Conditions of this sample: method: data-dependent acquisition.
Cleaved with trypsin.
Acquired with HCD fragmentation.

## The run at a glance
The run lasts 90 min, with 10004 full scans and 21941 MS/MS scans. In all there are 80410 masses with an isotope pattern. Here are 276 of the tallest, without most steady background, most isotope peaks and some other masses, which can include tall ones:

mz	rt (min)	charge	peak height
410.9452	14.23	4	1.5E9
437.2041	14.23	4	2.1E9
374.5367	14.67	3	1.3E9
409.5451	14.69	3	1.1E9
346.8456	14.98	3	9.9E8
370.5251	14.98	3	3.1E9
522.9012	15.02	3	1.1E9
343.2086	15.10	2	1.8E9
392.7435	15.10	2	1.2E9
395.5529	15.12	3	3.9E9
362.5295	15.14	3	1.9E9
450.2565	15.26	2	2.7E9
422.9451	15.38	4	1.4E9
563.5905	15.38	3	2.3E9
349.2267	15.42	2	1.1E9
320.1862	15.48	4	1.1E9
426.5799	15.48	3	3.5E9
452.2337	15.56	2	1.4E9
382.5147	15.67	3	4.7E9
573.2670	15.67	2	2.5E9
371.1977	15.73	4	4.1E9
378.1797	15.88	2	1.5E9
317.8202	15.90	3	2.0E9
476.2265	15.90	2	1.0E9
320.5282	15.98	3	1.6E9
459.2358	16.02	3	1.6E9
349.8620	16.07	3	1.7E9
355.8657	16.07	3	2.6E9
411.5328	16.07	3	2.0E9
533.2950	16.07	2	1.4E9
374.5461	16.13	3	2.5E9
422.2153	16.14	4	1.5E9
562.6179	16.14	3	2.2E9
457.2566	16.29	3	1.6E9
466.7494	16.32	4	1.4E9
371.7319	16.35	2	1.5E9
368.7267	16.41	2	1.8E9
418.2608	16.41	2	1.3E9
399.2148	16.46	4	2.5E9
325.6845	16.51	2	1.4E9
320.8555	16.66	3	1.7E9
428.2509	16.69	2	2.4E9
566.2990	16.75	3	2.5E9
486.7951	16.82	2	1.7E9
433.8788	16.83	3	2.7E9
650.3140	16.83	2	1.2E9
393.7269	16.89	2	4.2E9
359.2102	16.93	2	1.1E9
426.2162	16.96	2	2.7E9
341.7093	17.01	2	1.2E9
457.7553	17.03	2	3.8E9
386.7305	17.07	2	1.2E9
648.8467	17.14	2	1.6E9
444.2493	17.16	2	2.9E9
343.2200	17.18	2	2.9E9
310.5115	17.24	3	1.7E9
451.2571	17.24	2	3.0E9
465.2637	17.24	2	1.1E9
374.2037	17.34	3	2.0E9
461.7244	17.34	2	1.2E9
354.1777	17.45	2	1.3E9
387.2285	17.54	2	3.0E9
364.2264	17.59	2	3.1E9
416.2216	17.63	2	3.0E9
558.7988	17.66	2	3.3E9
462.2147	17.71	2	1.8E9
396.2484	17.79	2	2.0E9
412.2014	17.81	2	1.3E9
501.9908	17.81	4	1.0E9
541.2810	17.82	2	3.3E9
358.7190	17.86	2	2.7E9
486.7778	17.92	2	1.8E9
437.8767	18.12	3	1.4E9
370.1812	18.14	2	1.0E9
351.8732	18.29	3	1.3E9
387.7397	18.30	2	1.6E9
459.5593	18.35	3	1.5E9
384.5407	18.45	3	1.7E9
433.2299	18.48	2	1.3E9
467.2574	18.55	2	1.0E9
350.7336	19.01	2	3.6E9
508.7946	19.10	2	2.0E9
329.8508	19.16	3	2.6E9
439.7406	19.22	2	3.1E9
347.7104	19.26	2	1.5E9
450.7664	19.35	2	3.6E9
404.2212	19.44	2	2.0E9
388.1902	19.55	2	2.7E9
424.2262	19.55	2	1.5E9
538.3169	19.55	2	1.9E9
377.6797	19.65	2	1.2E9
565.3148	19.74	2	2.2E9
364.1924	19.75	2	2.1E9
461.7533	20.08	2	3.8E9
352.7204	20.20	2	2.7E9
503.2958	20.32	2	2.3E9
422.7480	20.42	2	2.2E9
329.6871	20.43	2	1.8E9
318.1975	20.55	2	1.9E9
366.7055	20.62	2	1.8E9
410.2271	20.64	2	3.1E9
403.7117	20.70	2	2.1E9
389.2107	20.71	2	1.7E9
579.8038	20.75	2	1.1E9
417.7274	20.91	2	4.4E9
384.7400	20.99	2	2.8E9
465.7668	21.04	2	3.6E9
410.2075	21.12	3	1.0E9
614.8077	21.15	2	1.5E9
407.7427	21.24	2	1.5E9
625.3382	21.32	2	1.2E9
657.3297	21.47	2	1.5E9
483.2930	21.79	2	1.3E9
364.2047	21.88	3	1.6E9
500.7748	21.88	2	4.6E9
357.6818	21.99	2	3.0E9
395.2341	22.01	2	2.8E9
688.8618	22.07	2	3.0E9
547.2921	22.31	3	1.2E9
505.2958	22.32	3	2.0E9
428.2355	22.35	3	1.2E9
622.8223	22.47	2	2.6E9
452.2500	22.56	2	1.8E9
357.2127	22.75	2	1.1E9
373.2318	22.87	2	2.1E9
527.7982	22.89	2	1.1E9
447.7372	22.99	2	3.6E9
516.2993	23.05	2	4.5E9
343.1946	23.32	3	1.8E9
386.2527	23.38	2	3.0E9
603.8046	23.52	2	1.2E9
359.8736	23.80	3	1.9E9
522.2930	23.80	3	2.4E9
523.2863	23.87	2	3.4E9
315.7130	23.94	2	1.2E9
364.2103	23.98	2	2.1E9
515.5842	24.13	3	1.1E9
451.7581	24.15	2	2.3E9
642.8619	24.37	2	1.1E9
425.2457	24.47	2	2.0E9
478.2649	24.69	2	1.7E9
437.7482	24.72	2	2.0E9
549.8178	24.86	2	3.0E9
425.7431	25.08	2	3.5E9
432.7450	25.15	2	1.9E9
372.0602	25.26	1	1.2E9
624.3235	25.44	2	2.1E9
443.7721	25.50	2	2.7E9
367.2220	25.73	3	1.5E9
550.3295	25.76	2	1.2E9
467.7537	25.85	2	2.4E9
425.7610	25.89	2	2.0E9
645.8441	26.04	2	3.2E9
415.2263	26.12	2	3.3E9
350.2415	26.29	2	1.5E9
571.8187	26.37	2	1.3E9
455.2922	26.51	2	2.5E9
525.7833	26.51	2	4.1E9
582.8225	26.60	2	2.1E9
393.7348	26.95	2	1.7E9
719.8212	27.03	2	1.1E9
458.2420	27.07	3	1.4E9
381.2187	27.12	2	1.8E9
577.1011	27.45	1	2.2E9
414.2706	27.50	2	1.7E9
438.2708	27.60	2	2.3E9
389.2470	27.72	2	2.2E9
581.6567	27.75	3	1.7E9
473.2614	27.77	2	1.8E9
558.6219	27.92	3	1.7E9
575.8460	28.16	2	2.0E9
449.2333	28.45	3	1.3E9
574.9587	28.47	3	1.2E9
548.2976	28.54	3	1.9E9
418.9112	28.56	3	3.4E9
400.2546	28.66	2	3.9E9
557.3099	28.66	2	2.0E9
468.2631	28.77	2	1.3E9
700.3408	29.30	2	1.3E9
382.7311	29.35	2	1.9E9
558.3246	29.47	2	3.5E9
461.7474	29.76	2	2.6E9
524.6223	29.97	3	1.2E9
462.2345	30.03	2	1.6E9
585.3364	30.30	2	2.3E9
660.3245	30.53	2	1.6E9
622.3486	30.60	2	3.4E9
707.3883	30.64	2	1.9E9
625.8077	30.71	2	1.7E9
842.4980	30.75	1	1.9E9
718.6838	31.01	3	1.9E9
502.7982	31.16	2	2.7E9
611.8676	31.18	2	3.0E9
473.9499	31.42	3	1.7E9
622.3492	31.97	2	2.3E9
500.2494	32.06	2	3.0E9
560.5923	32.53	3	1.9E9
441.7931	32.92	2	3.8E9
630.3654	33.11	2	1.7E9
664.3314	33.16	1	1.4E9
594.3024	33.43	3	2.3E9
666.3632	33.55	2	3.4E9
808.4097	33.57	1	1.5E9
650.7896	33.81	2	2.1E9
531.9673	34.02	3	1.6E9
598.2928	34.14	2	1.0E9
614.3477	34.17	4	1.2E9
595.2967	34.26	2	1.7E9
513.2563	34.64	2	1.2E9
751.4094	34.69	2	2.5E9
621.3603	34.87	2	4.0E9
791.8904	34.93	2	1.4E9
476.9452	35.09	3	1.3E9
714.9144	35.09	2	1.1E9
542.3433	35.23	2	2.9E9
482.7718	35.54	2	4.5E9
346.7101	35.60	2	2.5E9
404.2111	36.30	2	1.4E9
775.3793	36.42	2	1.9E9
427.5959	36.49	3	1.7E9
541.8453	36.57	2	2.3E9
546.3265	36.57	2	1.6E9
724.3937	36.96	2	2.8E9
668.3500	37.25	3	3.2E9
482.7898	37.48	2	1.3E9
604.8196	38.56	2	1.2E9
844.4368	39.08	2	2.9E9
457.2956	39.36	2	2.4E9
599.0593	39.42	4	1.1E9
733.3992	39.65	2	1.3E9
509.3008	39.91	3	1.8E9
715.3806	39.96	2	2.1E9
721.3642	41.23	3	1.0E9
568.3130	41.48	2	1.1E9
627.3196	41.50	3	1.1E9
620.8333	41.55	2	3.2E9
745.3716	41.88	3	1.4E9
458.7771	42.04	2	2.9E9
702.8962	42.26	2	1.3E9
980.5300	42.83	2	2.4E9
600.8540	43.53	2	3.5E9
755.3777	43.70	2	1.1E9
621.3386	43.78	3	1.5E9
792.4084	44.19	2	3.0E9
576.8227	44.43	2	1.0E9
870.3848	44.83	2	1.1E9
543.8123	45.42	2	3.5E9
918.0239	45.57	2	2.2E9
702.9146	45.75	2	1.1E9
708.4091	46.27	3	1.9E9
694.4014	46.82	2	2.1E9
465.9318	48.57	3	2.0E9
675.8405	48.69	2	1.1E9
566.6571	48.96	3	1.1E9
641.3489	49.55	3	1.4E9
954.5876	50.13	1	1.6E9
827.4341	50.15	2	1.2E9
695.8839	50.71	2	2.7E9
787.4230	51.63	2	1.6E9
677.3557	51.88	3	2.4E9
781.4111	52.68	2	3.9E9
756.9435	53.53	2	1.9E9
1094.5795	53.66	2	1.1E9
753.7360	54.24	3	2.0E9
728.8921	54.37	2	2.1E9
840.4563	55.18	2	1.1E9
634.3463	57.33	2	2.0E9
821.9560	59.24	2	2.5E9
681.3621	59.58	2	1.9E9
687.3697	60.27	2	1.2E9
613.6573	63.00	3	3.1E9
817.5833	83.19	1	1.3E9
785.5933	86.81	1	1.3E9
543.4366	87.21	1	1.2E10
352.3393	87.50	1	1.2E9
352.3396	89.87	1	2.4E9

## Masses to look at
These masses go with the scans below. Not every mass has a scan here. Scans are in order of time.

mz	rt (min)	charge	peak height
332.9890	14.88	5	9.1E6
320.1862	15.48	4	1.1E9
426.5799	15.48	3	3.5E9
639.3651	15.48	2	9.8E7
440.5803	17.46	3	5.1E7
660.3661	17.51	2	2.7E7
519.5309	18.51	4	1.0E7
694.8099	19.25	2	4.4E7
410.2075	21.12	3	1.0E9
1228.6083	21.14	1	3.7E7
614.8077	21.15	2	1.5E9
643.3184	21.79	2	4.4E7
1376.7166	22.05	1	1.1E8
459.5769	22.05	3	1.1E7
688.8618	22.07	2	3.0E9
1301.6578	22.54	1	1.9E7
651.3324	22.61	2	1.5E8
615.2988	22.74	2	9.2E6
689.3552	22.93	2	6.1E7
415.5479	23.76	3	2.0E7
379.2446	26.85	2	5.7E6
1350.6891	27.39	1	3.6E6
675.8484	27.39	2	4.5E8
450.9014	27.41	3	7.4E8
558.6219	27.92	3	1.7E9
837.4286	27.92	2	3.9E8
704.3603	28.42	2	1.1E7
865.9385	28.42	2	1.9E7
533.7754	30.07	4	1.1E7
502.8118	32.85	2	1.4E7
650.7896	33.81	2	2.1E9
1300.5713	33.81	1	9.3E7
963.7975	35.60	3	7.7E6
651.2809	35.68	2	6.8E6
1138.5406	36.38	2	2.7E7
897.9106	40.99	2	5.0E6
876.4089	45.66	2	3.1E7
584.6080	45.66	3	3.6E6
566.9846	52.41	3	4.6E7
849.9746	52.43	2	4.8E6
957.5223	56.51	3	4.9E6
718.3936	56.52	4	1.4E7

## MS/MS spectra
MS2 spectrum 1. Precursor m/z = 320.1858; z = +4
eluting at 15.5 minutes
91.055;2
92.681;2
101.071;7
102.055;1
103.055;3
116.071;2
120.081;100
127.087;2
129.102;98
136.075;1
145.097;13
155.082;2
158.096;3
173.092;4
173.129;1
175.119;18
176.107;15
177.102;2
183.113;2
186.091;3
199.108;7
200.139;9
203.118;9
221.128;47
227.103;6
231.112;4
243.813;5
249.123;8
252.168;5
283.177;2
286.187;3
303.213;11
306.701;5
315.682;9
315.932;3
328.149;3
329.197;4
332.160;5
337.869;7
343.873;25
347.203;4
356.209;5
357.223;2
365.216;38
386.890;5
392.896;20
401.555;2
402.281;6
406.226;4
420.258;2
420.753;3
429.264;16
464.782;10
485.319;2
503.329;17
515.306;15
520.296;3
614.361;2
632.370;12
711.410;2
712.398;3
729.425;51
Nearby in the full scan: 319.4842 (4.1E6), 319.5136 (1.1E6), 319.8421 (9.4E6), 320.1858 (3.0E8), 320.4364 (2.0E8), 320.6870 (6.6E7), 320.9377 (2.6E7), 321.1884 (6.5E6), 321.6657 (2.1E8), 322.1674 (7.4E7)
Assignment: TFTAKPETVKR
Chance of being right: 99%
Other contenders: none
Marked peaks: 120.08 [F immonium] | 729.43 [y6] | 221.13 [a2] | 365.22 [y6^2+] | 343.87 [y9^3+] | 392.90 [y10^3+] | 175.12 [y1] | 503.33 [y4] | 429.26 [y7^2+] | 515.31 [y9^2+] | 145.10 [int TA-CO] | 632.37 [y5] | 303.21 [y2] | 464.78 [y8^2+] | 315.68 [prec-H2O^4+] | 200.14 [int AK] | 249.12 [b2] | 199.11 [int PE-CO] | 227.10 [int PE] | 402.28 [y3] | 252.17 [y4^2+] | 356.21 [y6-H2O^2+] | 332.16 [b3-H2O] | 243.81 [y6^3+] | 231.11 [b2-H2O] | 173.09 [int TA] | 286.19 [y2-NH3] | 315.93 [prec-NH3^4+] | 420.75 [y7-NH3^2+] | 328.15 [int PET] | 712.40 [y6-NH3] | 711.41 [y6-H2O] | 614.36 [y5-H2O] | 420.26 [y7-H2O^2+] | 485.32 [y4-H2O] | 155.08 [int TA-H2O] | 102.06 [E immonium]

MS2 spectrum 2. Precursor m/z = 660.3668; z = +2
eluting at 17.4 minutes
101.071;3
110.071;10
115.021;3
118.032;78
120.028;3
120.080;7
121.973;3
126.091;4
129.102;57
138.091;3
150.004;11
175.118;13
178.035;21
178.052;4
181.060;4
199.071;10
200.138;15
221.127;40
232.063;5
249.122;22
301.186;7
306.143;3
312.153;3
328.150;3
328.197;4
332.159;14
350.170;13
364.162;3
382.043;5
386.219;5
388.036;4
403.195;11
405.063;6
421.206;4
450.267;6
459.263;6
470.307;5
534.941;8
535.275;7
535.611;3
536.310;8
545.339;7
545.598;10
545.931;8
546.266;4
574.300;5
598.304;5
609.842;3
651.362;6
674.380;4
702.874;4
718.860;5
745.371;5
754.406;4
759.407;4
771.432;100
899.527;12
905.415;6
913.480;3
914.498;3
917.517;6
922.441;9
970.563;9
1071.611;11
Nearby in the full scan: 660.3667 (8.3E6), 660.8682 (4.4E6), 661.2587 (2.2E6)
Relative to scan 1, the neutral mass is about 42.00 Da heavier. Recurring here: that scan's b2 and y1. Moved by the same mass, divided by the ion's charge: that scan's y4 to 545.34, y5 to 674.38, y6 to 771.43, y6^2+ to 386.22, y7^2+ to 450.27.
Assignment: TFTAKPETVK[Acetyl]R
Chance of being right: 90%
Other contenders: none
Marked peaks: 771.43 [y6] | 221.13 [a2] | 249.12 [b2] | 200.14 [int AK] | 332.16 [b3-H2O] | 350.17 [b3] | 175.12 [y1] | 899.53 [y7] | 1071.61 [y9] | 403.20 [b4-H2O] | 970.56 [y8] | 536.31 [y9^2+] | 120.08 [F immonium] | 545.34 [y4] | 301.19 [int TAK] | 450.27 [y7^2+] | 651.36 [prec-H2O^2+] | 386.22 [y6^2+] | 328.20 [y2-NH3] | 674.38 [y5] | 126.09 [K(ac)-NH3 immonium] | 421.21 [b4] | 754.41 [y6-NH3] | 328.15 [int PET] | 609.84 [y10^2+]

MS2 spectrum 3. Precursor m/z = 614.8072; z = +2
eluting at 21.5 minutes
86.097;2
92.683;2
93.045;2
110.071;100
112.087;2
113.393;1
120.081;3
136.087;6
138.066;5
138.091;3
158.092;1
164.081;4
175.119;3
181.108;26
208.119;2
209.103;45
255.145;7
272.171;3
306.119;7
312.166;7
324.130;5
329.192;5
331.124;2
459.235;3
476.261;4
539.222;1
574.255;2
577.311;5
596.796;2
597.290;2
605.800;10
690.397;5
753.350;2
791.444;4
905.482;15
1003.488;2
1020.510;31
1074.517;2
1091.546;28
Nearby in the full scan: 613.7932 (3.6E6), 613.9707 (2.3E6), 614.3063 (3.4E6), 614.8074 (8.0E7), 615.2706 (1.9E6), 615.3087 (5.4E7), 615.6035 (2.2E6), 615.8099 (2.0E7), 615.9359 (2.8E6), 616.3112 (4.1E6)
Assignment: HADNTLTFGPR
Chance of being right: 99%
Other contenders: none
Marked peaks: 110.07 [H immonium] | 209.10 [b2] | 1020.51 [y9] | 1091.55 [y10] | 181.11 [a2] | 905.48 [y8] | 605.80 [prec-H2O^2+] | 255.15 [y2-NH3] | 306.12 [b3-H2O] | 312.17 [y3-NH3] | 324.13 [b3] | 577.31 [y5] | 690.40 [y6] | 329.19 [y3] | 791.44 [y7] | 476.26 [y4] | 120.08 [F immonium] | 175.12 [y1] | 459.24 [y4-NH3] | 272.17 [y2] | 1003.49 [y9-NH3] | 1074.52 [y10-NH3] | 86.10 [L/I immonium] | 112.09 [R-NH3 immonium] | 331.12 [int DNT] | 753.35 [b7] | 158.09 [y1-NH3] | 539.22 [b5]

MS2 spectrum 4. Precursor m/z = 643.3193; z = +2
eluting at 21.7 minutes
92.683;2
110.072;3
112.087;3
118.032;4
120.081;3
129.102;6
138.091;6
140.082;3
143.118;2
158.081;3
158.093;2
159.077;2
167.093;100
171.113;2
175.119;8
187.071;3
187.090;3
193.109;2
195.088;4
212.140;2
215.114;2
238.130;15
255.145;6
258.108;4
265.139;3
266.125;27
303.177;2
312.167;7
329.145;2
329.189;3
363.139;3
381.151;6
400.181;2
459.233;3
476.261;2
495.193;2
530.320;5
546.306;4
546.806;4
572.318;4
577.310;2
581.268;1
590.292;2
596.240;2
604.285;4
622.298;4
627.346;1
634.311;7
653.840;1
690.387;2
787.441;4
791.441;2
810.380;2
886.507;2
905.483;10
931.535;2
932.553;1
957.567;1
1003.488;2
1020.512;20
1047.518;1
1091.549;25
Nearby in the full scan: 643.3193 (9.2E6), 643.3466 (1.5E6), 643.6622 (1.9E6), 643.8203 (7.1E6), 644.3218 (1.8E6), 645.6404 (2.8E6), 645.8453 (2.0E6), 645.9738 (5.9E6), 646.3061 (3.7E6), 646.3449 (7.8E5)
Compared with scan 3, this peptide measures about 57.02 Da heavier. Recurring here: scan 3's y3, y4, y5, y6, y7, y8, y9 and y10. Shifted by that mass: scan 3's b2 to 266.13, b3 to 381.15, b5 to 596.24, b7 to 810.38.
Assignment: H[Carbamidomethyl]ADNTLTFGPR
Chance of being right: 55%
Other contenders: [Carbamidomethyl]-HADNTLTFGPR [35%]
These differ only in where the modification sits.
Marked peaks, taking the likeliest candidate: 167.09 [a1] | 266.13 [b2] | 1091.55 [y10] | 1020.51 [y9] | 238.13 [a2] | 905.48 [y8] | 175.12 [y1] | 634.31 [prec-H2O^2+] | 312.17 [y3-NH3] | 255.15 [y2-NH3] | 381.15 [b3] | 120.08 [F immonium] | 459.23 [y4-NH3] | 110.07 [H immonium] | 187.07 [int AD] | 363.14 [b3-H2O] | 112.09 [R-NH3 immonium] | 329.19 [y3] | 690.39 [y6] | 577.31 [y5] | 791.44 [y7] | 1003.49 [y9-NH3] | 596.24 [b5] | 159.08 [int AD-CO] | 476.26 [y4] | 158.09 [y1-NH3] | 495.19 [b4] | 810.38 [b7]

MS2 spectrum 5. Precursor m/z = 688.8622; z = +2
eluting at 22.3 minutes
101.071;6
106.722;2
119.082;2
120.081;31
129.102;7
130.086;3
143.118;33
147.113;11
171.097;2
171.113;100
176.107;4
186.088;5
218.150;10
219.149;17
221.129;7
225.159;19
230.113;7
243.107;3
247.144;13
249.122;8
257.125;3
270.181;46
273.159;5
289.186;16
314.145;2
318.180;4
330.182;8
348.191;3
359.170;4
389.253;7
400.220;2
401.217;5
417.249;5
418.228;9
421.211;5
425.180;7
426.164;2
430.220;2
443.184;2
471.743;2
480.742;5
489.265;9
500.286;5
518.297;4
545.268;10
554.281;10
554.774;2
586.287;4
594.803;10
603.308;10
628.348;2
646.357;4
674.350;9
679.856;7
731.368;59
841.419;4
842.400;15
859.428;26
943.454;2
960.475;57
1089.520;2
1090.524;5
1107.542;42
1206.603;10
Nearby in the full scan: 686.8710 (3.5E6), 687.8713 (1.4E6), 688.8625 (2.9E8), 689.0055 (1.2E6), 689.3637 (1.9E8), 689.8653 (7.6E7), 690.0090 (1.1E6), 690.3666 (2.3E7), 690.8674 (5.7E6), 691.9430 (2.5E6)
Assignment: VAVFTQGANAEAAK
Chance of being right: 99%
Other contenders: none
Marked peaks: 171.11 [b2] | 731.37 [y8] | 960.48 [y10] | 270.18 [b3] | 1107.54 [y11] | 143.12 [a2] | 120.08 [F immonium] | 859.43 [y9] | 219.15 [int VF-CO] | 289.19 [y3] | 842.40 [y9-NH3] | 247.14 [int VF] | 147.11 [y1] | 218.15 [y2] | 603.31 [y6] | 1206.60 [y12] | 545.27 [y11-H2O^2+] | 554.28 [y11^2+] | 594.80 [y12-H2O^2+] | 489.27 [y5] | 418.23 [y4] | 674.35 [y7] | 249.12 [int FT] | 330.18 [int VFT-H2O] | 221.13 [int FT-CO] | 679.86 [prec-H2O^2+] | 129.10 [y1-H2O] | 230.11 [int TQ] | 389.25 [a4] | 101.07 [Q immonium] | 480.74 [y10^2+] | 417.25 [b4] | 1090.52 [y11-NH3] | 500.29 [b5-H2O] | 186.09 [int QG] | 421.21 [y9-H2O^2+] | 841.42 [y9-H2O] | 318.18 [int AVF] | 646.36 [b6] | 586.29 [y6-NH3] | 518.30 [b5] | 130.09 [y1-NH3] | 348.19 [int VFT] | 257.13 [int QGA] | 243.11 [int GAN] | 314.15 [int GANA] | 400.22 [y4-H2O] | 943.45 [y10-NH3] | 1089.52 [y11-H2O] | 430.22 [y9^2+] | 628.35 [b6-H2O]

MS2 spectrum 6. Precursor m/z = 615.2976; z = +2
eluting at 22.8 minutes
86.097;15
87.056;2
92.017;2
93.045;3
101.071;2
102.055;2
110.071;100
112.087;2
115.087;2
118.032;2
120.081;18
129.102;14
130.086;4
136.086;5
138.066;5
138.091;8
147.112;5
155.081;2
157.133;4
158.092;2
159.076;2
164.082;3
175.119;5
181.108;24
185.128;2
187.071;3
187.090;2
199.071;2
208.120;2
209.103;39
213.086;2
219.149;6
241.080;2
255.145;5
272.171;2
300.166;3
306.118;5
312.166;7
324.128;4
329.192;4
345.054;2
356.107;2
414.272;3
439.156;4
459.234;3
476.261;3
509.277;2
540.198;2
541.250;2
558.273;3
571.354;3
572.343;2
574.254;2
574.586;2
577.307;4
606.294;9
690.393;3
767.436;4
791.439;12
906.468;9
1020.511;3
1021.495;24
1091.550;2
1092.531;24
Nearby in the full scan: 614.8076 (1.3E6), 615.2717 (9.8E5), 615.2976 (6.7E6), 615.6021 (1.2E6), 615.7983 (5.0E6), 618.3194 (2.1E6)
Compared with scan 3, the neutral mass is about 0.98 Da heavier. The peaks in common include that scan's b3, y1, y2, y3, y4, y5, y6 and y7. Moved by the same mass: scan 3's b5 to 540.20, y8 to 906.47, y9 to 1021.50, y10 to 1092.53.
Assignment: HADN[Deamidated]TLTFGPR
Chance of being right: 99%
Other contenders: none
Marked peaks: 110.07 [H immonium] | 209.10 [b2] | 181.11 [a2] | 1021.50 [y9] | 1092.53 [y10] | 120.08 [F immonium] | 86.10 [L/I immonium] | 791.44 [y7] | 606.29 [prec-H2O^2+] | 906.47 [y8] | 312.17 [y3-NH3] | 255.15 [y2-NH3] | 306.12 [b3-H2O] | 175.12 [y1] | 439.16 [b4] | 324.13 [b3] | 577.31 [y5] | 329.19 [y3] | 690.39 [y6] | 459.23 [y4-NH3] | 476.26 [y4] | 187.07 [int AD] | 159.08 [int AD-CO] | 540.20 [b5] | 112.09 [R-NH3 immonium] | 272.17 [y2] | 155.08 [int GP] | 158.09 [y1-NH3]

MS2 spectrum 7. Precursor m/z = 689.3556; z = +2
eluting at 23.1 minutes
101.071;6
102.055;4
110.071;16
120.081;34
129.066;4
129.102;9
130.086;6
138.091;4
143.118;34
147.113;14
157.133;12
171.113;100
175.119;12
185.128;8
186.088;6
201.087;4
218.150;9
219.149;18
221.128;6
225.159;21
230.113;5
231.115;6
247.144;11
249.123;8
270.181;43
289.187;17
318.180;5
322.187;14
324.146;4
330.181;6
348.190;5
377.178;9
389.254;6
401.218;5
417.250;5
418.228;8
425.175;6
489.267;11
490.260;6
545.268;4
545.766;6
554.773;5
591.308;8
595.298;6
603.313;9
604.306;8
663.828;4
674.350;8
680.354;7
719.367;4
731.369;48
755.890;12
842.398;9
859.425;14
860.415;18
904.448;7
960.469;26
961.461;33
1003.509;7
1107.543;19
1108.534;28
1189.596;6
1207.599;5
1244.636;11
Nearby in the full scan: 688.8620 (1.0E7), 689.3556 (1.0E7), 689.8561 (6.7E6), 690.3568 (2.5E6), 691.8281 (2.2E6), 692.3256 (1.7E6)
Compared with scan 5, this peptide measures about 0.99 Da heavier. Recurring here: scan 5's y1, y2, y3, y4, y5, y6, y7 and y8. Moved by the same mass, divided by the ion's charge: scan 5's y9 to 860.42, y10 to 961.46, y11 to 1108.53, y11^2+ to 554.77, y12 to 1207.60.
Assignment: VAVFTQ[Deamidated]GANAEAAK
Chance of being right: 95%
Other contenders: none
Marked peaks: 171.11 [b2] | 731.37 [y8] | 270.18 [b3] | 120.08 [F immonium] | 143.12 [a2] | 961.46 [y10] | 1108.53 [y11] | 960.47 [b10] | 219.15 [int VF-CO] | 860.42 [y9] | 289.19 [y3] | 147.11 [y1] | 489.27 [y5] | 247.14 [int VF] | 603.31 [y6] | 842.40 [y9-H2O] | 129.10 [y1-H2O] | 218.15 [y2] | 249.12 [int FT] | 418.23 [y4] | 604.31 [y12^2+] | 674.35 [y7] | 680.35 [prec-H2O^2+] | 221.13 [int FT-CO] | 330.18 [int VFT-H2O] | 389.25 [a4] | 101.07 [int GA-CO] | 1189.60 [y12-H2O] | 130.09 [y1-NH3] | 545.77 [y11-H2O^2+] | 186.09 [int AN] | 231.12 [int FT-H2O] | 595.30 [y12-H2O^2+] | 554.77 [y11^2+] | 417.25 [b4] | 1207.60 [y12] | 318.18 [int AVF] | 348.19 [int VFT] | 201.09 [int AE] | 102.06 [E immonium] | 129.07 [int GA]

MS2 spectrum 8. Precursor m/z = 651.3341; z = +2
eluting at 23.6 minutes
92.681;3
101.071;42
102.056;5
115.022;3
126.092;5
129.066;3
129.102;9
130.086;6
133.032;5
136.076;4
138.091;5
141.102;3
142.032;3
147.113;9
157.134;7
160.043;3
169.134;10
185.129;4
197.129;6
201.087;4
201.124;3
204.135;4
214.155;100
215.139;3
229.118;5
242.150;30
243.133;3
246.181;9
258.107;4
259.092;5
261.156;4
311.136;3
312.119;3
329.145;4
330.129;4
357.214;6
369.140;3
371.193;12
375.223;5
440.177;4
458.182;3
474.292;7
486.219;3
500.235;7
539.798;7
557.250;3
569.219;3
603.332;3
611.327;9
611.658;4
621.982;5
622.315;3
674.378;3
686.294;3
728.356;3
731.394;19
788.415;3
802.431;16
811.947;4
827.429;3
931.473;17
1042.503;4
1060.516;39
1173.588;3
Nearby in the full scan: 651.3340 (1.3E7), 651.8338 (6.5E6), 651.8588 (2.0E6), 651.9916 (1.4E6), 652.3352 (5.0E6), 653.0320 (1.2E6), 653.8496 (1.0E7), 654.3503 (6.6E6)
Assignment: [Carbamidomethyl]-ALEEAGAEVEVK
Chance of being right: 85%
Other contenders: something unlisted [15%]
Marked peaks: 214.16 [a2] | 101.07 [a1] | 1060.52 [y10] | 242.15 [b2] | 731.39 [y7] | 931.47 [y9] | 802.43 [y8] | 371.19 [b3] | 147.11 [y1] | 129.10 [y1-H2O] | 246.18 [y2] | 500.24 [b4] | 474.29 [y4] | 130.09 [y1-NH3] | 357.21 [y3-H2O] | 102.06 [E immonium] | 259.09 [int EE] | 375.22 [y3] | 229.12 [int EV] | 258.11 [int EAG] | 330.13 [int EEA] | 201.09 [int EA] | 329.15 [int EAGA] | 1042.50 [y10-H2O] | 243.13 [int LE] | 603.33 [y5] | 674.38 [y6] | 129.07 [b1] | 312.12 [int EEA-H2O] | 215.14 [int LE-CO] | 201.12 [int EV-CO]

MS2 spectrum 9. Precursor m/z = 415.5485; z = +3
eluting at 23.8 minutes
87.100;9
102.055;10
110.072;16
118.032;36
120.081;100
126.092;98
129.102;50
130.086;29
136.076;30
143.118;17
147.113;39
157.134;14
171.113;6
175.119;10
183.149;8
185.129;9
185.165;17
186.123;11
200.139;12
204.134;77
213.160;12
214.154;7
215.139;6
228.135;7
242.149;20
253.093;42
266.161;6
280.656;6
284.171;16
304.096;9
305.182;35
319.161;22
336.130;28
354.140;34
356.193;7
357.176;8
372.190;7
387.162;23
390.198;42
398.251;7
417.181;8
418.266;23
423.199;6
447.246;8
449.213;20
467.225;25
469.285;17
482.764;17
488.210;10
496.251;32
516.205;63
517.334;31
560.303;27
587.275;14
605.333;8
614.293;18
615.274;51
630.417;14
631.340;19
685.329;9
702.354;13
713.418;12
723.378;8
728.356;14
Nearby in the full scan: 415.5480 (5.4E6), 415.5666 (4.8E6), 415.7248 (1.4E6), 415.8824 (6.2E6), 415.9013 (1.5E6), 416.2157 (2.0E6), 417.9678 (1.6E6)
Assignment: DHTLFAK[Acetyl]ADGK
Chance of being right: 90%
Other contenders: none
Marked peaks: 120.08 [F immonium] | 126.09 [K(ac)-NH3 immonium] | 204.13 [y2] | 129.10 [y1-H2O] | 390.20 [y4] | 253.09 [b2] | 147.11 [y1] | 354.14 [b3] | 130.09 [y1-NH3] | 336.13 [b3-H2O] | 560.30 [y5] | 467.23 [b4] | 319.16 [y3] | 449.21 [b4-H2O] | 631.34 [y6] | 614.29 [b5] | 143.12 [K(ac) immonium] | 110.07 [H immonium] | 186.12 [y2-H2O] | 685.33 [b6] | 357.18 [int K[Acetyl]AD] | 372.19 [y4-H2O] | 280.66 [y5^2+]

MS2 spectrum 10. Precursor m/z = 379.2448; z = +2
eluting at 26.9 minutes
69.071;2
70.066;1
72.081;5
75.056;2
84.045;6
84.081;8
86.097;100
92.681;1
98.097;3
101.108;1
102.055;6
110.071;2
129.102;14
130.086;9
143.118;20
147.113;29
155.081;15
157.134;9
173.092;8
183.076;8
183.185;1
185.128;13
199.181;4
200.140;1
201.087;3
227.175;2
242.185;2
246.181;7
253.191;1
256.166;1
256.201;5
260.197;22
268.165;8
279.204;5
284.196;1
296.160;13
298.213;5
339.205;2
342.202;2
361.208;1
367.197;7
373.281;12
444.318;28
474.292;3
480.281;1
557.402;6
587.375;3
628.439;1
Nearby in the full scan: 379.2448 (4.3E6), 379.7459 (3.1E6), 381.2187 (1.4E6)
Assignment: EAIALLK
Chance of being right: 99%
Other contenders: none
Marked peaks: 86.10 [L/I immonium] | 147.11 [y1] | 444.32 [y4] | 260.20 [y2] | 129.10 [y1-H2O] | 296.16 [b3-H2O] | 185.13 [int AI] | 373.28 [y3] | 130.09 [y1-NH3] | 157.13 [int AI-CO] | 183.08 [b2-H2O] | 173.09 [a2] | 84.08 [K-NH3 immonium] | 367.20 [b4-H2O] | 557.40 [y5] | 102.06 [a1] | 84.05 [E-H2O immonium] | 298.21 [int IAL] | 279.20 [y5^2+] | 199.18 [int LL-CO] | 201.09 [b2] | 242.19 [y2-H2O] | 227.18 [int LL] | 101.11 [K immonium] | 256.17 [int AIA] | 628.44 [y6] | 480.28 [b5-H2O]

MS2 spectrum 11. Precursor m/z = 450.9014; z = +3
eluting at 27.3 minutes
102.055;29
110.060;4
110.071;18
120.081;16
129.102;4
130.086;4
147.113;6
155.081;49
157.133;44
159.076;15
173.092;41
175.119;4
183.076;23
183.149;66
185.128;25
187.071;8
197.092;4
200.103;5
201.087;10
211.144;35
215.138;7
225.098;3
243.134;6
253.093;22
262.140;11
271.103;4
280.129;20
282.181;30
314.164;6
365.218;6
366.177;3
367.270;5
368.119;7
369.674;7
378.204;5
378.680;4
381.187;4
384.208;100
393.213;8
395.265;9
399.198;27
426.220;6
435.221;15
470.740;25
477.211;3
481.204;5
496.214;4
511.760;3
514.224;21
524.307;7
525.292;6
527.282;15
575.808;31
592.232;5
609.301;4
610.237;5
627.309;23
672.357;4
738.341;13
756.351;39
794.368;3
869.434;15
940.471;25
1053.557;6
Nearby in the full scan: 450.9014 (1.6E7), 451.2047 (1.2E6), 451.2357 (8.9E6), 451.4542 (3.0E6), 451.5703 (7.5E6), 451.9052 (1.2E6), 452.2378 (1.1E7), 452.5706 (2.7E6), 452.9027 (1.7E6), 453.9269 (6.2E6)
Assignment: EAPLAIELDHDK
Chance of being right: 99%
Other contenders: none
Marked peaks: 384.21 [y10^3+] | 183.15 [int PL-CO] | 157.13 [int LA-CO] | 173.09 [a2] | 756.35 [y6] | 211.14 [int PL] | 575.81 [y10^2+] | 282.18 [int APL] | 102.06 [a1] | 399.20 [y3] | 185.13 [int LA] | 940.47 [y8] | 470.74 [y8^2+] | 627.31 [y5] | 183.08 [b2-H2O] | 253.09 [int DH] | 514.22 [y4] | 280.13 [b3-H2O] | 110.07 [H immonium] | 869.43 [y7] | 435.22 [y7^2+] | 527.28 [y9^2+] | 738.34 [y6-H2O] | 262.14 [y2] | 201.09 [b2] | 395.27 [int PLAI] | 393.21 [b4-H2O] | 524.31 [int PLAIE] | 369.67 [y6-H2O^2+] | 215.14 [int IE-CO] | 368.12 [int DHD] | 147.11 [y1] | 426.22 [y7-H2O^2+] | 243.13 [int IE] | 1053.56 [y9] | 200.10 [y3^2+] | 481.20 [int LDHD] | 130.09 [y1-NH3] | 378.68 [y6^2+] | 496.21 [y4-H2O] | 609.30 [y5-H2O] | 129.10 [y1-H2O] | 381.19 [y3-H2O] | 225.10 [int DH-CO] | 366.18 [int LDH]

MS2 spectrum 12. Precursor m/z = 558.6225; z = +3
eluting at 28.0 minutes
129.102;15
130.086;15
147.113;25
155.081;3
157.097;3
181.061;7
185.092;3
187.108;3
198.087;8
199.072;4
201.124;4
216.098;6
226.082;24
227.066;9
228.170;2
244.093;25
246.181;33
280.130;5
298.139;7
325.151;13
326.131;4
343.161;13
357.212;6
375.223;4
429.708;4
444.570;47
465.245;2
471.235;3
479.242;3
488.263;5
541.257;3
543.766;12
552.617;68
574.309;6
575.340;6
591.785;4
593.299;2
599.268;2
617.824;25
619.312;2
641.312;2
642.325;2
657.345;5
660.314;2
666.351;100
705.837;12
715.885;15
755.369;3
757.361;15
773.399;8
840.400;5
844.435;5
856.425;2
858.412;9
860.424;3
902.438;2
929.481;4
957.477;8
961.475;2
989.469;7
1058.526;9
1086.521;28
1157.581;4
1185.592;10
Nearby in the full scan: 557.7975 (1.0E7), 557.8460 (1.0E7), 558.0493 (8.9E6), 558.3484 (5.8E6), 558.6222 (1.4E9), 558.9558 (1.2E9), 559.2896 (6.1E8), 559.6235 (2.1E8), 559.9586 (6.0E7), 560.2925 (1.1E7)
Assignment: QDVPSFRPGDTVEVK
Chance of being right: 99%
Other contenders: none
Marked peaks: 666.35 [y12^2+] | 552.62 [prec-H2O^3+] | 444.57 [y12^3+] | 246.18 [y2] | 147.11 [y1] | 617.82 [y11^2+] | 244.09 [b2] | 226.08 [b2-H2O] | 715.89 [y13^2+] | 130.09 [y1-NH3] | 129.10 [y1-H2O] | 325.15 [b3-H2O] | 343.16 [b3] | 705.84 [b13-H2O^2+] | 227.07 [b2-NH3] | 773.40 [y14^2+] | 575.34 [y5] | 216.10 [a2] | 357.21 [y3-H2O] | 574.31 [y10^2+] | 844.44 [y8] | 488.26 [int PSFR] | 657.35 [y12-H2O^2+] | 326.13 [b3-NH3] | 591.79 [b11-H2O^2+] | 201.12 [int TV] | 375.22 [y3] | 541.26 [b10-H2O^2+] | 157.10 [int PS-CO] | 755.37 [b14-H2O^2+] | 185.09 [int PS] | 155.08 [int PG] | 641.31 [b12-H2O^2+] | 228.17 [y2-H2O] | 599.27 [int PGDTVE]

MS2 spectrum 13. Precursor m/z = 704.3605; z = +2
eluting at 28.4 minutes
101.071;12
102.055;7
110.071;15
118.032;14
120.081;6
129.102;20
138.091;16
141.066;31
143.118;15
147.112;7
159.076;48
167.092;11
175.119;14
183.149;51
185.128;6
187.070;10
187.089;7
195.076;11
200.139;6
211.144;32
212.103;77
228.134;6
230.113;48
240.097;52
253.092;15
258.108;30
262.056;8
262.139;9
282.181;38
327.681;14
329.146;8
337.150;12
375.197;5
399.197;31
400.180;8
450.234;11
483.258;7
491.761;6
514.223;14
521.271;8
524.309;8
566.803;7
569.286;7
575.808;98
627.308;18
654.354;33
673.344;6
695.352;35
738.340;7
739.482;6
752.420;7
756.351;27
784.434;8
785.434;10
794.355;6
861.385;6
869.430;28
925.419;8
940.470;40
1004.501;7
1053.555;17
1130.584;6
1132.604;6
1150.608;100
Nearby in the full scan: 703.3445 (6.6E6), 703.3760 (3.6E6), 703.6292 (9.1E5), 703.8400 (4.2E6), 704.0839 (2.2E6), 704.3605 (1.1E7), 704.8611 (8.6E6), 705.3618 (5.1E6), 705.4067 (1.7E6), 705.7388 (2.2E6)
Against scan 11, this peptide measures about 57.02 Da heavier. Recurring here: that scan's y3, y4, y5, y6, y7, y8, y9 and y10^2+. Moved by the same mass: scan 11's b2 to 258.11.
Assignment: E[Carbamidomethyl]APLAIELDHDK
Chance of being right: 75%
Other contenders: [Carbamidomethyl]-EAPLAIELDHDK [10%]; something unlisted [15%]
These differ only in where the modification sits.
Marked peaks, taking the likeliest candidate: 1150.61 [y10] | 575.81 [y10^2+] | 240.10 [b2-H2O] | 183.15 [int PL-CO] | 159.08 [a1] | 230.11 [a2] | 940.47 [y8] | 282.18 [int APL] | 695.35 [prec-H2O^2+] | 211.14 [int PL] | 399.20 [y3] | 258.11 [b2] | 869.43 [y7] | 756.35 [y6] | 129.10 [y1-H2O] | 627.31 [y5] | 1053.56 [y9] | 110.07 [H immonium] | 253.09 [int DH] | 514.22 [y4] | 337.15 [b3-H2O] | 450.23 [b4-H2O] | 262.14 [y2] | 521.27 [b5-H2O] | 524.31 [int PLAIE] | 738.34 [y6-H2O] | 147.11 [y1] | 102.06 [E immonium] | 566.80 [y10-H2O^2+] | 1132.60 [y10-H2O] | 185.13 [int LA]

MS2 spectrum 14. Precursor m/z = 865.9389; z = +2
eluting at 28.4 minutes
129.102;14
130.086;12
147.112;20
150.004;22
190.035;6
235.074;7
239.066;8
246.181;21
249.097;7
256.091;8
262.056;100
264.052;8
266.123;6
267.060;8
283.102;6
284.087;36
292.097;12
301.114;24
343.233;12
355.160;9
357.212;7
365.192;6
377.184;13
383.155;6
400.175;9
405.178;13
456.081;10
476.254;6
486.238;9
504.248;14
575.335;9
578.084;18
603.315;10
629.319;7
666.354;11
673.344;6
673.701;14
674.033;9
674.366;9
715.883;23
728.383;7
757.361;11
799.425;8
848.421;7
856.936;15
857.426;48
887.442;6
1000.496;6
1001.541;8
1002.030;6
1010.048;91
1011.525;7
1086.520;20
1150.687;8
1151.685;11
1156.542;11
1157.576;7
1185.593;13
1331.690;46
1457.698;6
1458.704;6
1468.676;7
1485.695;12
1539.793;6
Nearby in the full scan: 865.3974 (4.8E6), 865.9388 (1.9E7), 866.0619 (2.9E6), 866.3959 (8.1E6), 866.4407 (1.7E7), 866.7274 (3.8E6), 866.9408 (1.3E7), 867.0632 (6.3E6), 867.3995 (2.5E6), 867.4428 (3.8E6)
Assignment: QD[Carbamidomethyl]VPSFRPGDTVEVK
Chance of being right: 25%
Other contenders: [Carbamidomethyl]-QDVPSFRPGDTVEVK [10%]; something unlisted [65%]
These differ only in where the modification sits.
Marked peaks, taking the likeliest candidate: 857.43 [prec-NH3^2+] | 1331.69 [y12] | 284.09 [b2-NH3] | 301.11 [b2] | 715.88 [y13^2+] | 246.18 [y2] | 147.11 [y1] | 856.94 [prec-H2O^2+] | 129.10 [y1-H2O] | 1485.70 [b13] | 130.09 [y1-NH3] | 666.35 [y12^2+] | 1156.54 [b10] | 575.34 [y5] | 357.21 [y3-H2O] | 1468.68 [b13-NH3] | 383.16 [b3-NH3] | 1458.70 [a13 13C] | 1457.70 [a13] | 673.34 [y6-NH3] | 283.10 [b2-H2O] | 887.44 [b7] | 365.19 [y7-H2O^2+]

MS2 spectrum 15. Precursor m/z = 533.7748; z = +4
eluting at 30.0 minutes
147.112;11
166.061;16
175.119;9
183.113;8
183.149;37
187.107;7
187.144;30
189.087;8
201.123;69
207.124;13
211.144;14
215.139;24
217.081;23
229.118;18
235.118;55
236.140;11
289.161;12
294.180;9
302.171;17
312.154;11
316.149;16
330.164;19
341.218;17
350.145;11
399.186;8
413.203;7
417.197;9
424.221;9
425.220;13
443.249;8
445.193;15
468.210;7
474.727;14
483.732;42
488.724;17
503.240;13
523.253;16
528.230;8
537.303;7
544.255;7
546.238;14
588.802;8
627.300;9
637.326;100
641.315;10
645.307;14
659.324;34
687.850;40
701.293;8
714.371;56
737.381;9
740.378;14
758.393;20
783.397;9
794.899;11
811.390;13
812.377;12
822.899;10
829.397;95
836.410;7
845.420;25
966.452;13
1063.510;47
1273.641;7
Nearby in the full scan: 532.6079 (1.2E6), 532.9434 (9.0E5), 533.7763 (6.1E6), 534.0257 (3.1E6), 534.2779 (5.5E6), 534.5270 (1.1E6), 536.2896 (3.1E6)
Assignment: ISELSEWQIDTLRDEVAK
Chance of being right: 40%
Other contenders: something unlisted [60%]
Marked peaks: 201.12 [b2] | 659.32 [b6] | 330.16 [b3] | 302.17 [a3] | 147.11 [y1] | 312.15 [b3-H2O] | 641.32 [b6-H2O] | 737.38 [y12^2+] | 443.25 [b4] | 183.11 [b2-H2O] | 544.26 [y5-NH3] | 836.41 [y14-H2O^2+]

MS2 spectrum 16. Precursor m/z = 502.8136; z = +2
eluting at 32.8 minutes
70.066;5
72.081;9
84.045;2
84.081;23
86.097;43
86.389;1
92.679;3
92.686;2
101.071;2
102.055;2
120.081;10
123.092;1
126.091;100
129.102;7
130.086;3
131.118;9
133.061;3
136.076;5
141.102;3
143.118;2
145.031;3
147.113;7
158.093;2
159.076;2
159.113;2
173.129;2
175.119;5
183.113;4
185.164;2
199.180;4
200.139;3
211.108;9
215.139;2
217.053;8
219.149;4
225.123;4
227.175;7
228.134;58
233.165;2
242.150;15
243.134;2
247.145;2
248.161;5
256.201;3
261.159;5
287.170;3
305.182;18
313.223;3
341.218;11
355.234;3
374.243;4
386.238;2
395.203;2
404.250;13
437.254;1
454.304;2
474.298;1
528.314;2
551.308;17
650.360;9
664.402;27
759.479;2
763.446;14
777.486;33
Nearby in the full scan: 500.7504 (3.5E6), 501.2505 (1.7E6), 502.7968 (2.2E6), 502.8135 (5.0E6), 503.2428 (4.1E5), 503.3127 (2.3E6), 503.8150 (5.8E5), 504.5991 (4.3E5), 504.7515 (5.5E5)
Assignment: GK[Acetyl]ILFVGTK
Chance of being right: 90%
Other contenders: none
Marked peaks: 126.09 [K(ac)-NH3 immonium] | 228.13 [b2] | 86.10 [L/I immonium] | 777.49 [y7] | 664.40 [y6] | 84.08 [K-NH3 immonium] | 305.18 [y3] | 404.25 [y4] | 341.22 [b3] | 120.08 [F immonium] | 211.11 [b2-NH3] | 72.08 [V immonium] | 129.10 [y1-H2O] | 227.18 [int IL] | 147.11 [y1] | 248.16 [y2] | 261.16 [int LF] | 219.15 [int FV-CO] | 374.24 [int ILF] | 199.18 [int IL-CO] | 200.14 [a2] | 313.22 [a3] | 287.17 [y3-H2O] | 130.09 [y1-NH3] | 143.12 [K(ac) immonium] | 233.17 [int LF-CO] | 386.24 [y4-H2O] | 159.08 [int GT] | 247.15 [int FV] | 454.30 [b4] | 759.48 [y7-H2O] | 474.30 [y8^2+]

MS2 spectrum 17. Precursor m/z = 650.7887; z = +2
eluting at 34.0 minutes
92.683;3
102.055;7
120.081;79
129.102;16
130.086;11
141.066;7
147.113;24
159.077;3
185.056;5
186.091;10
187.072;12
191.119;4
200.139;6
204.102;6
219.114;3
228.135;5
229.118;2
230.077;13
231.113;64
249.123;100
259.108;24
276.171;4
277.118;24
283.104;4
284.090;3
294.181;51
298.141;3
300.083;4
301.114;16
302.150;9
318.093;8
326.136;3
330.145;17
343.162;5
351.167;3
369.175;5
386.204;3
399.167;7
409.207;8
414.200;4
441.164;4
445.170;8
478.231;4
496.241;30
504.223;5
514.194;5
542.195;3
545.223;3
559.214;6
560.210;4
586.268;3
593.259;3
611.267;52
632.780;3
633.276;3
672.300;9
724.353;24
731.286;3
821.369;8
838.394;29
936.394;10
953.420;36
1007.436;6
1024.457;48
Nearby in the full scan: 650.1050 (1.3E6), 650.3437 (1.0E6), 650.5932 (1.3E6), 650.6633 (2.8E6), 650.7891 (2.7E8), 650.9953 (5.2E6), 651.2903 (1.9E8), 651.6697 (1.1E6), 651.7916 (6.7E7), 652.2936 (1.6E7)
Assignment: EFADNLDSDFK
Chance of being right: 99%
Other contenders: none
Marked peaks: 249.12 [a2] | 120.08 [F immonium] | 611.27 [y5] | 294.18 [y2] | 1024.46 [y9] | 953.42 [y8] | 496.24 [y4] | 838.39 [y7] | 259.11 [b2-H2O] | 147.11 [y1] | 724.35 [y6] | 277.12 [b2] | 330.15 [b3-H2O] | 129.10 [y1-H2O] | 301.11 [int ADN] | 230.08 [int DN] | 187.07 [int AD] | 130.09 [y1-NH3] | 936.39 [y8-NH3] | 672.30 [b6-H2O] | 409.21 [y3] | 445.17 [b4-H2O] | 821.37 [y7-NH3] | 318.09 [int DSD] | 102.06 [a1] | 200.14 [int NL-CO] | 1007.44 [y9-NH3] | 559.21 [b5-H2O] | 228.14 [int NL] | 343.16 [int DNL] | 504.22 [y9-NH3^2+] | 478.23 [y4-H2O] | 276.17 [y2-H2O] | 191.12 [int FA-CO] | 300.08 [int DSD-H2O] | 414.20 [int ADNL] | 159.08 [int AD-CO] | 219.11 [int FA] | 593.26 [y5-H2O] | 586.27 [y10^2+] | 229.12 [int LD]

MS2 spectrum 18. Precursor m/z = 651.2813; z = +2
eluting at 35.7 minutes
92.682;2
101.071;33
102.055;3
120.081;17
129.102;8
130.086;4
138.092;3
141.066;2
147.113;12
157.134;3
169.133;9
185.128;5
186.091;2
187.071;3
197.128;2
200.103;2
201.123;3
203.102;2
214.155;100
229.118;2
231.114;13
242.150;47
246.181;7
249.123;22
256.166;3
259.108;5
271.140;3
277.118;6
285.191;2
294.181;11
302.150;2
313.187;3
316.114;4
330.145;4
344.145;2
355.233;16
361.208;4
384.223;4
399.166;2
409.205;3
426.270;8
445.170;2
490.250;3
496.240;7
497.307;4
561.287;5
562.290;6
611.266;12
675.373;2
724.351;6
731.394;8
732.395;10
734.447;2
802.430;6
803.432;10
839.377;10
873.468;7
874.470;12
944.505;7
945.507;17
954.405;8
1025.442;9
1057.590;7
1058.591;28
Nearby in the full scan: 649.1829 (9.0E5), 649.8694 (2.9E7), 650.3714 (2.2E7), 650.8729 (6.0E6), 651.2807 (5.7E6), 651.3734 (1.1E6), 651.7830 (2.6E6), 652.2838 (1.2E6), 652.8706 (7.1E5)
Relative to scan 17, the neutral mass is about 0.99 Da heavier. Recurring here: that scan's b2, y1, y2, y3, y4, y5 and y6. Shifted by that mass: that scan's y7 to 839.38, y8 to 954.41, y9 to 1025.44.
Assignment: EFADN[Deamidated]LDSDFK
Chance of being right: 99%
Other contenders: none
Marked peaks: 249.12 [a2] | 120.08 [F immonium] | 147.11 [y1] | 611.27 [y5] | 294.18 [y2] | 839.38 [y7] | 1025.44 [y9] | 954.41 [y8] | 129.10 [y1-H2O] | 496.24 [y4] | 724.35 [y6] | 277.12 [b2] | 259.11 [b2-H2O] | 330.15 [b3-H2O] | 130.09 [y1-NH3] | 102.06 [a1] | 409.21 [y3] | 344.15 [int DN[Deamidated]L] | 445.17 [b4-H2O]

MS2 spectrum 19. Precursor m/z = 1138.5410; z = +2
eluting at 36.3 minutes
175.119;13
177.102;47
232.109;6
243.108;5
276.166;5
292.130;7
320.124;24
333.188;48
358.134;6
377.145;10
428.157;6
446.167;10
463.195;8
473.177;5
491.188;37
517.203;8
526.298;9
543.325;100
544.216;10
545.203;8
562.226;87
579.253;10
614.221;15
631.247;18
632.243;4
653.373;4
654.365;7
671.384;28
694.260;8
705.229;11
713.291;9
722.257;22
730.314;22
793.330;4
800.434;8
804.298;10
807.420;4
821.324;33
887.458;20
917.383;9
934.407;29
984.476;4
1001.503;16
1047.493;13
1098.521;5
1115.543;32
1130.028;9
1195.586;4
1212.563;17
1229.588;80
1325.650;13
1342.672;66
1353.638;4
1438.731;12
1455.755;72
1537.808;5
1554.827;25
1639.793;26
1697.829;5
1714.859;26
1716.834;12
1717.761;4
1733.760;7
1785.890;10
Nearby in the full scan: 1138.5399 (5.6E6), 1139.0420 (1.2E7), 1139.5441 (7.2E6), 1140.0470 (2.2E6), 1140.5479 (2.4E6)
Assignment: FD[Carbamidomethyl]GNAC[Carbamidomethyl]VILNNNSEQPIGTR
Chance of being right: 55%
Other contenders: [Carbamidomethyl]-FDGNAC[Carbamidomethyl]VILNNNSEQPIGTR [5%]; [Carbamidomethyl]-FDGNAC[Carbamidomethyl]VLLNNNSEQPIGTR [5%]; something unlisted [35%]
Marked peaks, taking the likeliest candidate: 543.33 [y5] | 562.23 [b5] | 1229.59 [y11] | 1455.76 [y13] | 1342.67 [y12] | 333.19 [y3] | 491.19 [b4] | 821.32 [b7] | 1115.54 [y10] | 934.41 [b8] | 671.38 [y6] | 1714.86 [y15] | 1554.83 [y14] | 320.12 [b2] | 722.26 [b6] | 887.46 [y8] | 1212.56 [y11-NH3] | 1001.50 [y9] | 175.12 [y1] | 1047.49 [b9] | 1325.65 [y12-NH3] | 1438.73 [y13-NH3] | 705.23 [b6-NH3] | 544.22 [b5-H2O] | 377.15 [b3] | 1785.89 [y16] | 804.30 [b7-NH3] | 917.38 [b8-NH3] | 526.30 [y5-NH3] | 1130.03 [prec-NH3^2+] | 694.26 [a6] | 545.20 [b5-NH3] | 463.20 [a4] | 292.13 [a2] | 1733.76 [b15] | 1697.83 [y15-NH3] | 1537.81 [y14-NH3] | 1098.52 [y10-NH3] | 276.17 [y2] | 243.11 [int GNA] | 473.18 [b4-H2O] | 984.48 [y9-NH3] | 653.37 [y6-H2O] | 793.33 [a7]

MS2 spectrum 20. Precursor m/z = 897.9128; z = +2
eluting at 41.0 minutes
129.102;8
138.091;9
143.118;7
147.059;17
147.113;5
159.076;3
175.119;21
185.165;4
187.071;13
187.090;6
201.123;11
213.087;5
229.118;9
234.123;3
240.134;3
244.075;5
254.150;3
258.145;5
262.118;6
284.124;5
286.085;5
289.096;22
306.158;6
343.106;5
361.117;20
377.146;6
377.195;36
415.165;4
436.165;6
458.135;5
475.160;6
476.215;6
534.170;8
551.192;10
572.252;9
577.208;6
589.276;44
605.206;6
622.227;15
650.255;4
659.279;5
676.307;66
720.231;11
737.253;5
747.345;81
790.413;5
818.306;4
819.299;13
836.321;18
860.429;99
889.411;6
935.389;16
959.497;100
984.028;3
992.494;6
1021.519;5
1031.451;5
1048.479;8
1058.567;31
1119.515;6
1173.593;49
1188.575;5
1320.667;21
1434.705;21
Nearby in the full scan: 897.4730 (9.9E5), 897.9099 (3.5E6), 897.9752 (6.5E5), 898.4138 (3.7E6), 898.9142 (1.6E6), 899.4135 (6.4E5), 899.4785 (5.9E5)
Assignment: not identified

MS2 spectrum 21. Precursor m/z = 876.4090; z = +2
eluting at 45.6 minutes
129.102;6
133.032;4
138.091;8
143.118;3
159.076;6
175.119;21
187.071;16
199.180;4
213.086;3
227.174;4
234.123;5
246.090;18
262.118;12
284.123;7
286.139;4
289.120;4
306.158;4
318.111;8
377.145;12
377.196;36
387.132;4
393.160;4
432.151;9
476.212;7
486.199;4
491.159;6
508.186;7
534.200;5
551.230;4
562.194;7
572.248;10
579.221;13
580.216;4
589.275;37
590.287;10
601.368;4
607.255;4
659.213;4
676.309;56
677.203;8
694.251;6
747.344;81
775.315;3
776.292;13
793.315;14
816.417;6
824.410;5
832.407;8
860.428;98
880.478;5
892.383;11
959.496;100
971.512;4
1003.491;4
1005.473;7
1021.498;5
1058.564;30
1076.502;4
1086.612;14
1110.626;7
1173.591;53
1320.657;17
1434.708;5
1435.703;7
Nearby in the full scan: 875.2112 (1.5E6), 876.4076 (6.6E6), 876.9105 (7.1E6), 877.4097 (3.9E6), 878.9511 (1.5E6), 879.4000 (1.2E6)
Assignment: GEMNFDVVIASPDAMR
Chance of being right: 99%
Other contenders: none
Marked peaks: 959.50 [y9] | 860.43 [y8] | 747.34 [y7] | 676.31 [y6] | 1173.59 [y11] | 589.28 [y5] | 377.20 [y3] | 1058.56 [y10] | 175.12 [y1] | 246.09 [int MN] | 1320.66 [y12] | 187.07 [b2] | 793.32 [b7] | 776.29 [b7-NH3] | 579.22 [b5] | 377.15 [int NFD] | 262.12 [int NF] | 892.38 [b8] | 572.25 [y5-NH3] | 432.15 [b4] | 318.11 [b3] | 508.19 [int MNFD] | 284.12 [int PDA] | 476.21 [int NFDV] | 1435.70 [y13 13C] | 562.19 [b5-NH3] | 1005.47 [b9] | 159.08 [a2] | 694.25 [b6] | 1434.71 [y13] | 234.12 [int NF-CO] | 1076.50 [b10] | 306.16 [y2] | 393.16 [int MNF] | 551.23 [a5] | 213.09 [int PD] | 775.32 [b7-H2O]

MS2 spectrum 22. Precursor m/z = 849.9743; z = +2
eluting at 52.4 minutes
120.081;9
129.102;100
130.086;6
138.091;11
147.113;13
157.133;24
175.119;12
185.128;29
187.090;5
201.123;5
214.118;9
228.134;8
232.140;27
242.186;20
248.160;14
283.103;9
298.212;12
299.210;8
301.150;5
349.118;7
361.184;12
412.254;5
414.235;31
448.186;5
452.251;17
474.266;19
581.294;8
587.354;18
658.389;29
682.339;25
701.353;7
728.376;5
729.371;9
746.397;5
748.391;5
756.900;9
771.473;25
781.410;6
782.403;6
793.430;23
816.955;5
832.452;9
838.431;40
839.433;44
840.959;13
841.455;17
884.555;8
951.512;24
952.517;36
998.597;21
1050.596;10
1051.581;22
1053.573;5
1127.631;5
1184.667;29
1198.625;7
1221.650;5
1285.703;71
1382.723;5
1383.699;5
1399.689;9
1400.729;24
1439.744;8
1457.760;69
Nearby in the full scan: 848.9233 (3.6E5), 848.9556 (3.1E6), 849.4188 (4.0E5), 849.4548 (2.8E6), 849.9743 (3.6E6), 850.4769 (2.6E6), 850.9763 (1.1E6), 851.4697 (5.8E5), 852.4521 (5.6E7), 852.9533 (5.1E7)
Assignment: LKGN[Deamidated]TGENLLALLEGR
Chance of being right: 99%
Other contenders: none
Marked peaks: 1285.70 [y12] | 1457.76 [y14] | 414.24 [b4] | 658.39 [y6] | 185.13 [int LA] | 1184.67 [y11] | 232.14 [y2] | 771.47 [y7] | 1400.73 [y13] | 157.13 [int LA-CO] | 793.43 [y15^2+] | 998.60 [y9] | 242.19 [b2] | 474.27 [y4] | 587.35 [y5] | 841.46 [prec-NH3^2+] | 840.96 [prec-H2O^2+] | 361.18 [y3] | 175.12 [y1] | 298.21 [int LLA] | 729.37 [y14^2+] | 228.13 [int NL] | 299.21 [b3] | 1439.74 [y14-H2O] | 884.56 [y8] | 701.35 [b7] | 301.15 [int KGN[Deamidated]] | 412.25 [int NLLA] | 1383.70 [y13-NH3] | 1382.72 [y13-H2O] | 1127.63 [y10]

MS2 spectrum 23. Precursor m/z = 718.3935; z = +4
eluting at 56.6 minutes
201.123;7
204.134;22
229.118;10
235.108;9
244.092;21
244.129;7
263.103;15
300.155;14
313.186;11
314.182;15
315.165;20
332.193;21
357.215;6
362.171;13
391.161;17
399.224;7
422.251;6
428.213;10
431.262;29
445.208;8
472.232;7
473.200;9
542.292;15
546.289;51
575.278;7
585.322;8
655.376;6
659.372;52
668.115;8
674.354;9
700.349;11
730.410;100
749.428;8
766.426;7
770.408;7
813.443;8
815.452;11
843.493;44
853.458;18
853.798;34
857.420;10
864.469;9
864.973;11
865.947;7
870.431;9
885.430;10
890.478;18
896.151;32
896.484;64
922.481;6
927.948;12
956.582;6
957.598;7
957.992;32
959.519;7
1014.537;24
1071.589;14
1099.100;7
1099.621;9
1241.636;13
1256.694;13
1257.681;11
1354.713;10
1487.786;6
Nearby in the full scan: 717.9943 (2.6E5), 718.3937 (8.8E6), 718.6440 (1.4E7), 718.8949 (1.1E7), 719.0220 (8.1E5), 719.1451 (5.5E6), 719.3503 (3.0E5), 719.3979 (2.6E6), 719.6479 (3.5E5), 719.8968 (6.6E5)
Assignment: ALQDFVIDKIDDLKGQDIIALDVQGK
Chance of being right: 99%
Other contenders: none
Marked peaks: 730.41 [y7] | 896.48 [y24^3+ 13C] | 659.37 [y6] | 546.29 [y5] | 843.49 [y8] | 853.80 [y23^3+ 13C] | 957.99 [b17^2+] | 896.15 [y24^3+] | 431.26 [y4] | 1014.54 [b18^2+] | 204.13 [y2] | 244.09 [int QD] | 332.19 [y3] | 315.17 [y3-NH3] | 853.46 [y23^3+] | 391.16 [int QDF] | 314.18 [y3-H2O] | 263.10 [int DF] | 300.16 [int ALD] | 1071.59 [y10] | 362.17 [int DFV] | 1256.69 [y12] | 1241.64 [b11-NH3] | 313.19 [b3] | 864.97 [y16^2+ 13C] | 428.21 [b4] | 229.12 [int ID] | 885.43 [b8-NH3] | 235.11 [int DF-CO] | 674.35 [b6] | 864.47 [y16^2+] | 749.43 [y14^2+] | 770.41 [b7-NH3] | 1099.10 [y20^2+] | 575.28 [b5] | 244.13 [int DK] | 399.22 [int ALDV] | 201.12 [int ID-CO] | 357.22 [int IDK] | 422.25 [y8^2+] | 956.58 [y9]

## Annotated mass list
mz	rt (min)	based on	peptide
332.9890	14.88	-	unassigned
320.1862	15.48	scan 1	TFTAKPETVKR
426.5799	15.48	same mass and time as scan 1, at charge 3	TFTAKPETVKR
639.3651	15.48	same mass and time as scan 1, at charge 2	TFTAKPETVKR
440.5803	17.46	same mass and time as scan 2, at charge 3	TFTAKPETVK[Acetyl]R
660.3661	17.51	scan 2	TFTAKPETVK[Acetyl]R
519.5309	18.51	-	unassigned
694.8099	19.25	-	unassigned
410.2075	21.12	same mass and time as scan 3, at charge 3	HADNTLTFGPR
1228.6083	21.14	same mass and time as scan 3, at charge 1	HADNTLTFGPR
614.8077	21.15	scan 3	HADNTLTFGPR
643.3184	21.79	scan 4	H[Carbamidomethyl]ADNTLTFGPR (site uncertain)
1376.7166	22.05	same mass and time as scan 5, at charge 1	VAVFTQGANAEAAK
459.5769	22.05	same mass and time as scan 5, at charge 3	VAVFTQGANAEAAK
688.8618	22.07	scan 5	VAVFTQGANAEAAK
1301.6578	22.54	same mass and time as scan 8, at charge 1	[Carbamidomethyl]-ALEEAGAEVEVK
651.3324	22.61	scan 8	[Carbamidomethyl]-ALEEAGAEVEVK
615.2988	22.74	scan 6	HADN[Deamidated]TLTFGPR
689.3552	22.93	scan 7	VAVFTQ[Deamidated]GANAEAAK
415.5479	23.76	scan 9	DHTLFAK[Acetyl]ADGK
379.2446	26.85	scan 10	EAIALLK
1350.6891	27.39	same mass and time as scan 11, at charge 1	EAPLAIELDHDK
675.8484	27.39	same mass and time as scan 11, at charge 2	EAPLAIELDHDK
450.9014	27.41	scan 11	EAPLAIELDHDK
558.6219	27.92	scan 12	QDVPSFRPGDTVEVK
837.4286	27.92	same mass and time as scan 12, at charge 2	QDVPSFRPGDTVEVK
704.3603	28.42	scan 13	E[Carbamidomethyl]APLAIELDHDK (site uncertain)
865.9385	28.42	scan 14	QD[Carbamidomethyl]VPSFRPGDTVEVK (only a guess)
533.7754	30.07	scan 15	ISELSEWQIDTLRDEVAK (only a guess)
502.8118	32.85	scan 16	GK[Acetyl]ILFVGTK
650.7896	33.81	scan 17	EFADNLDSDFK
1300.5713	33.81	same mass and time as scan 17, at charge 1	EFADNLDSDFK
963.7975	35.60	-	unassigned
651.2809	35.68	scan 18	EFADN[Deamidated]LDSDFK
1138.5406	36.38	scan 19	FD[Carbamidomethyl]GNAC[Carbamidomethyl]VILNNNSEQPIGTR (uncertain)
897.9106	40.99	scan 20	unassigned
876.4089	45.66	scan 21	GEMNFDVVIASPDAMR
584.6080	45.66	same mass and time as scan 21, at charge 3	GEMNFDVVIASPDAMR
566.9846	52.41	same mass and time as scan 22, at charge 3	LKGN[Deamidated]TGENLLALLEGR
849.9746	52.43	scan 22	LKGN[Deamidated]TGENLLALLEGR
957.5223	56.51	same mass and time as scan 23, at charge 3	ALQDFVIDKIDDLKGQDIIALDVQGK
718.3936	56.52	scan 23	ALQDFVIDKIDDLKGQDIIALDVQGK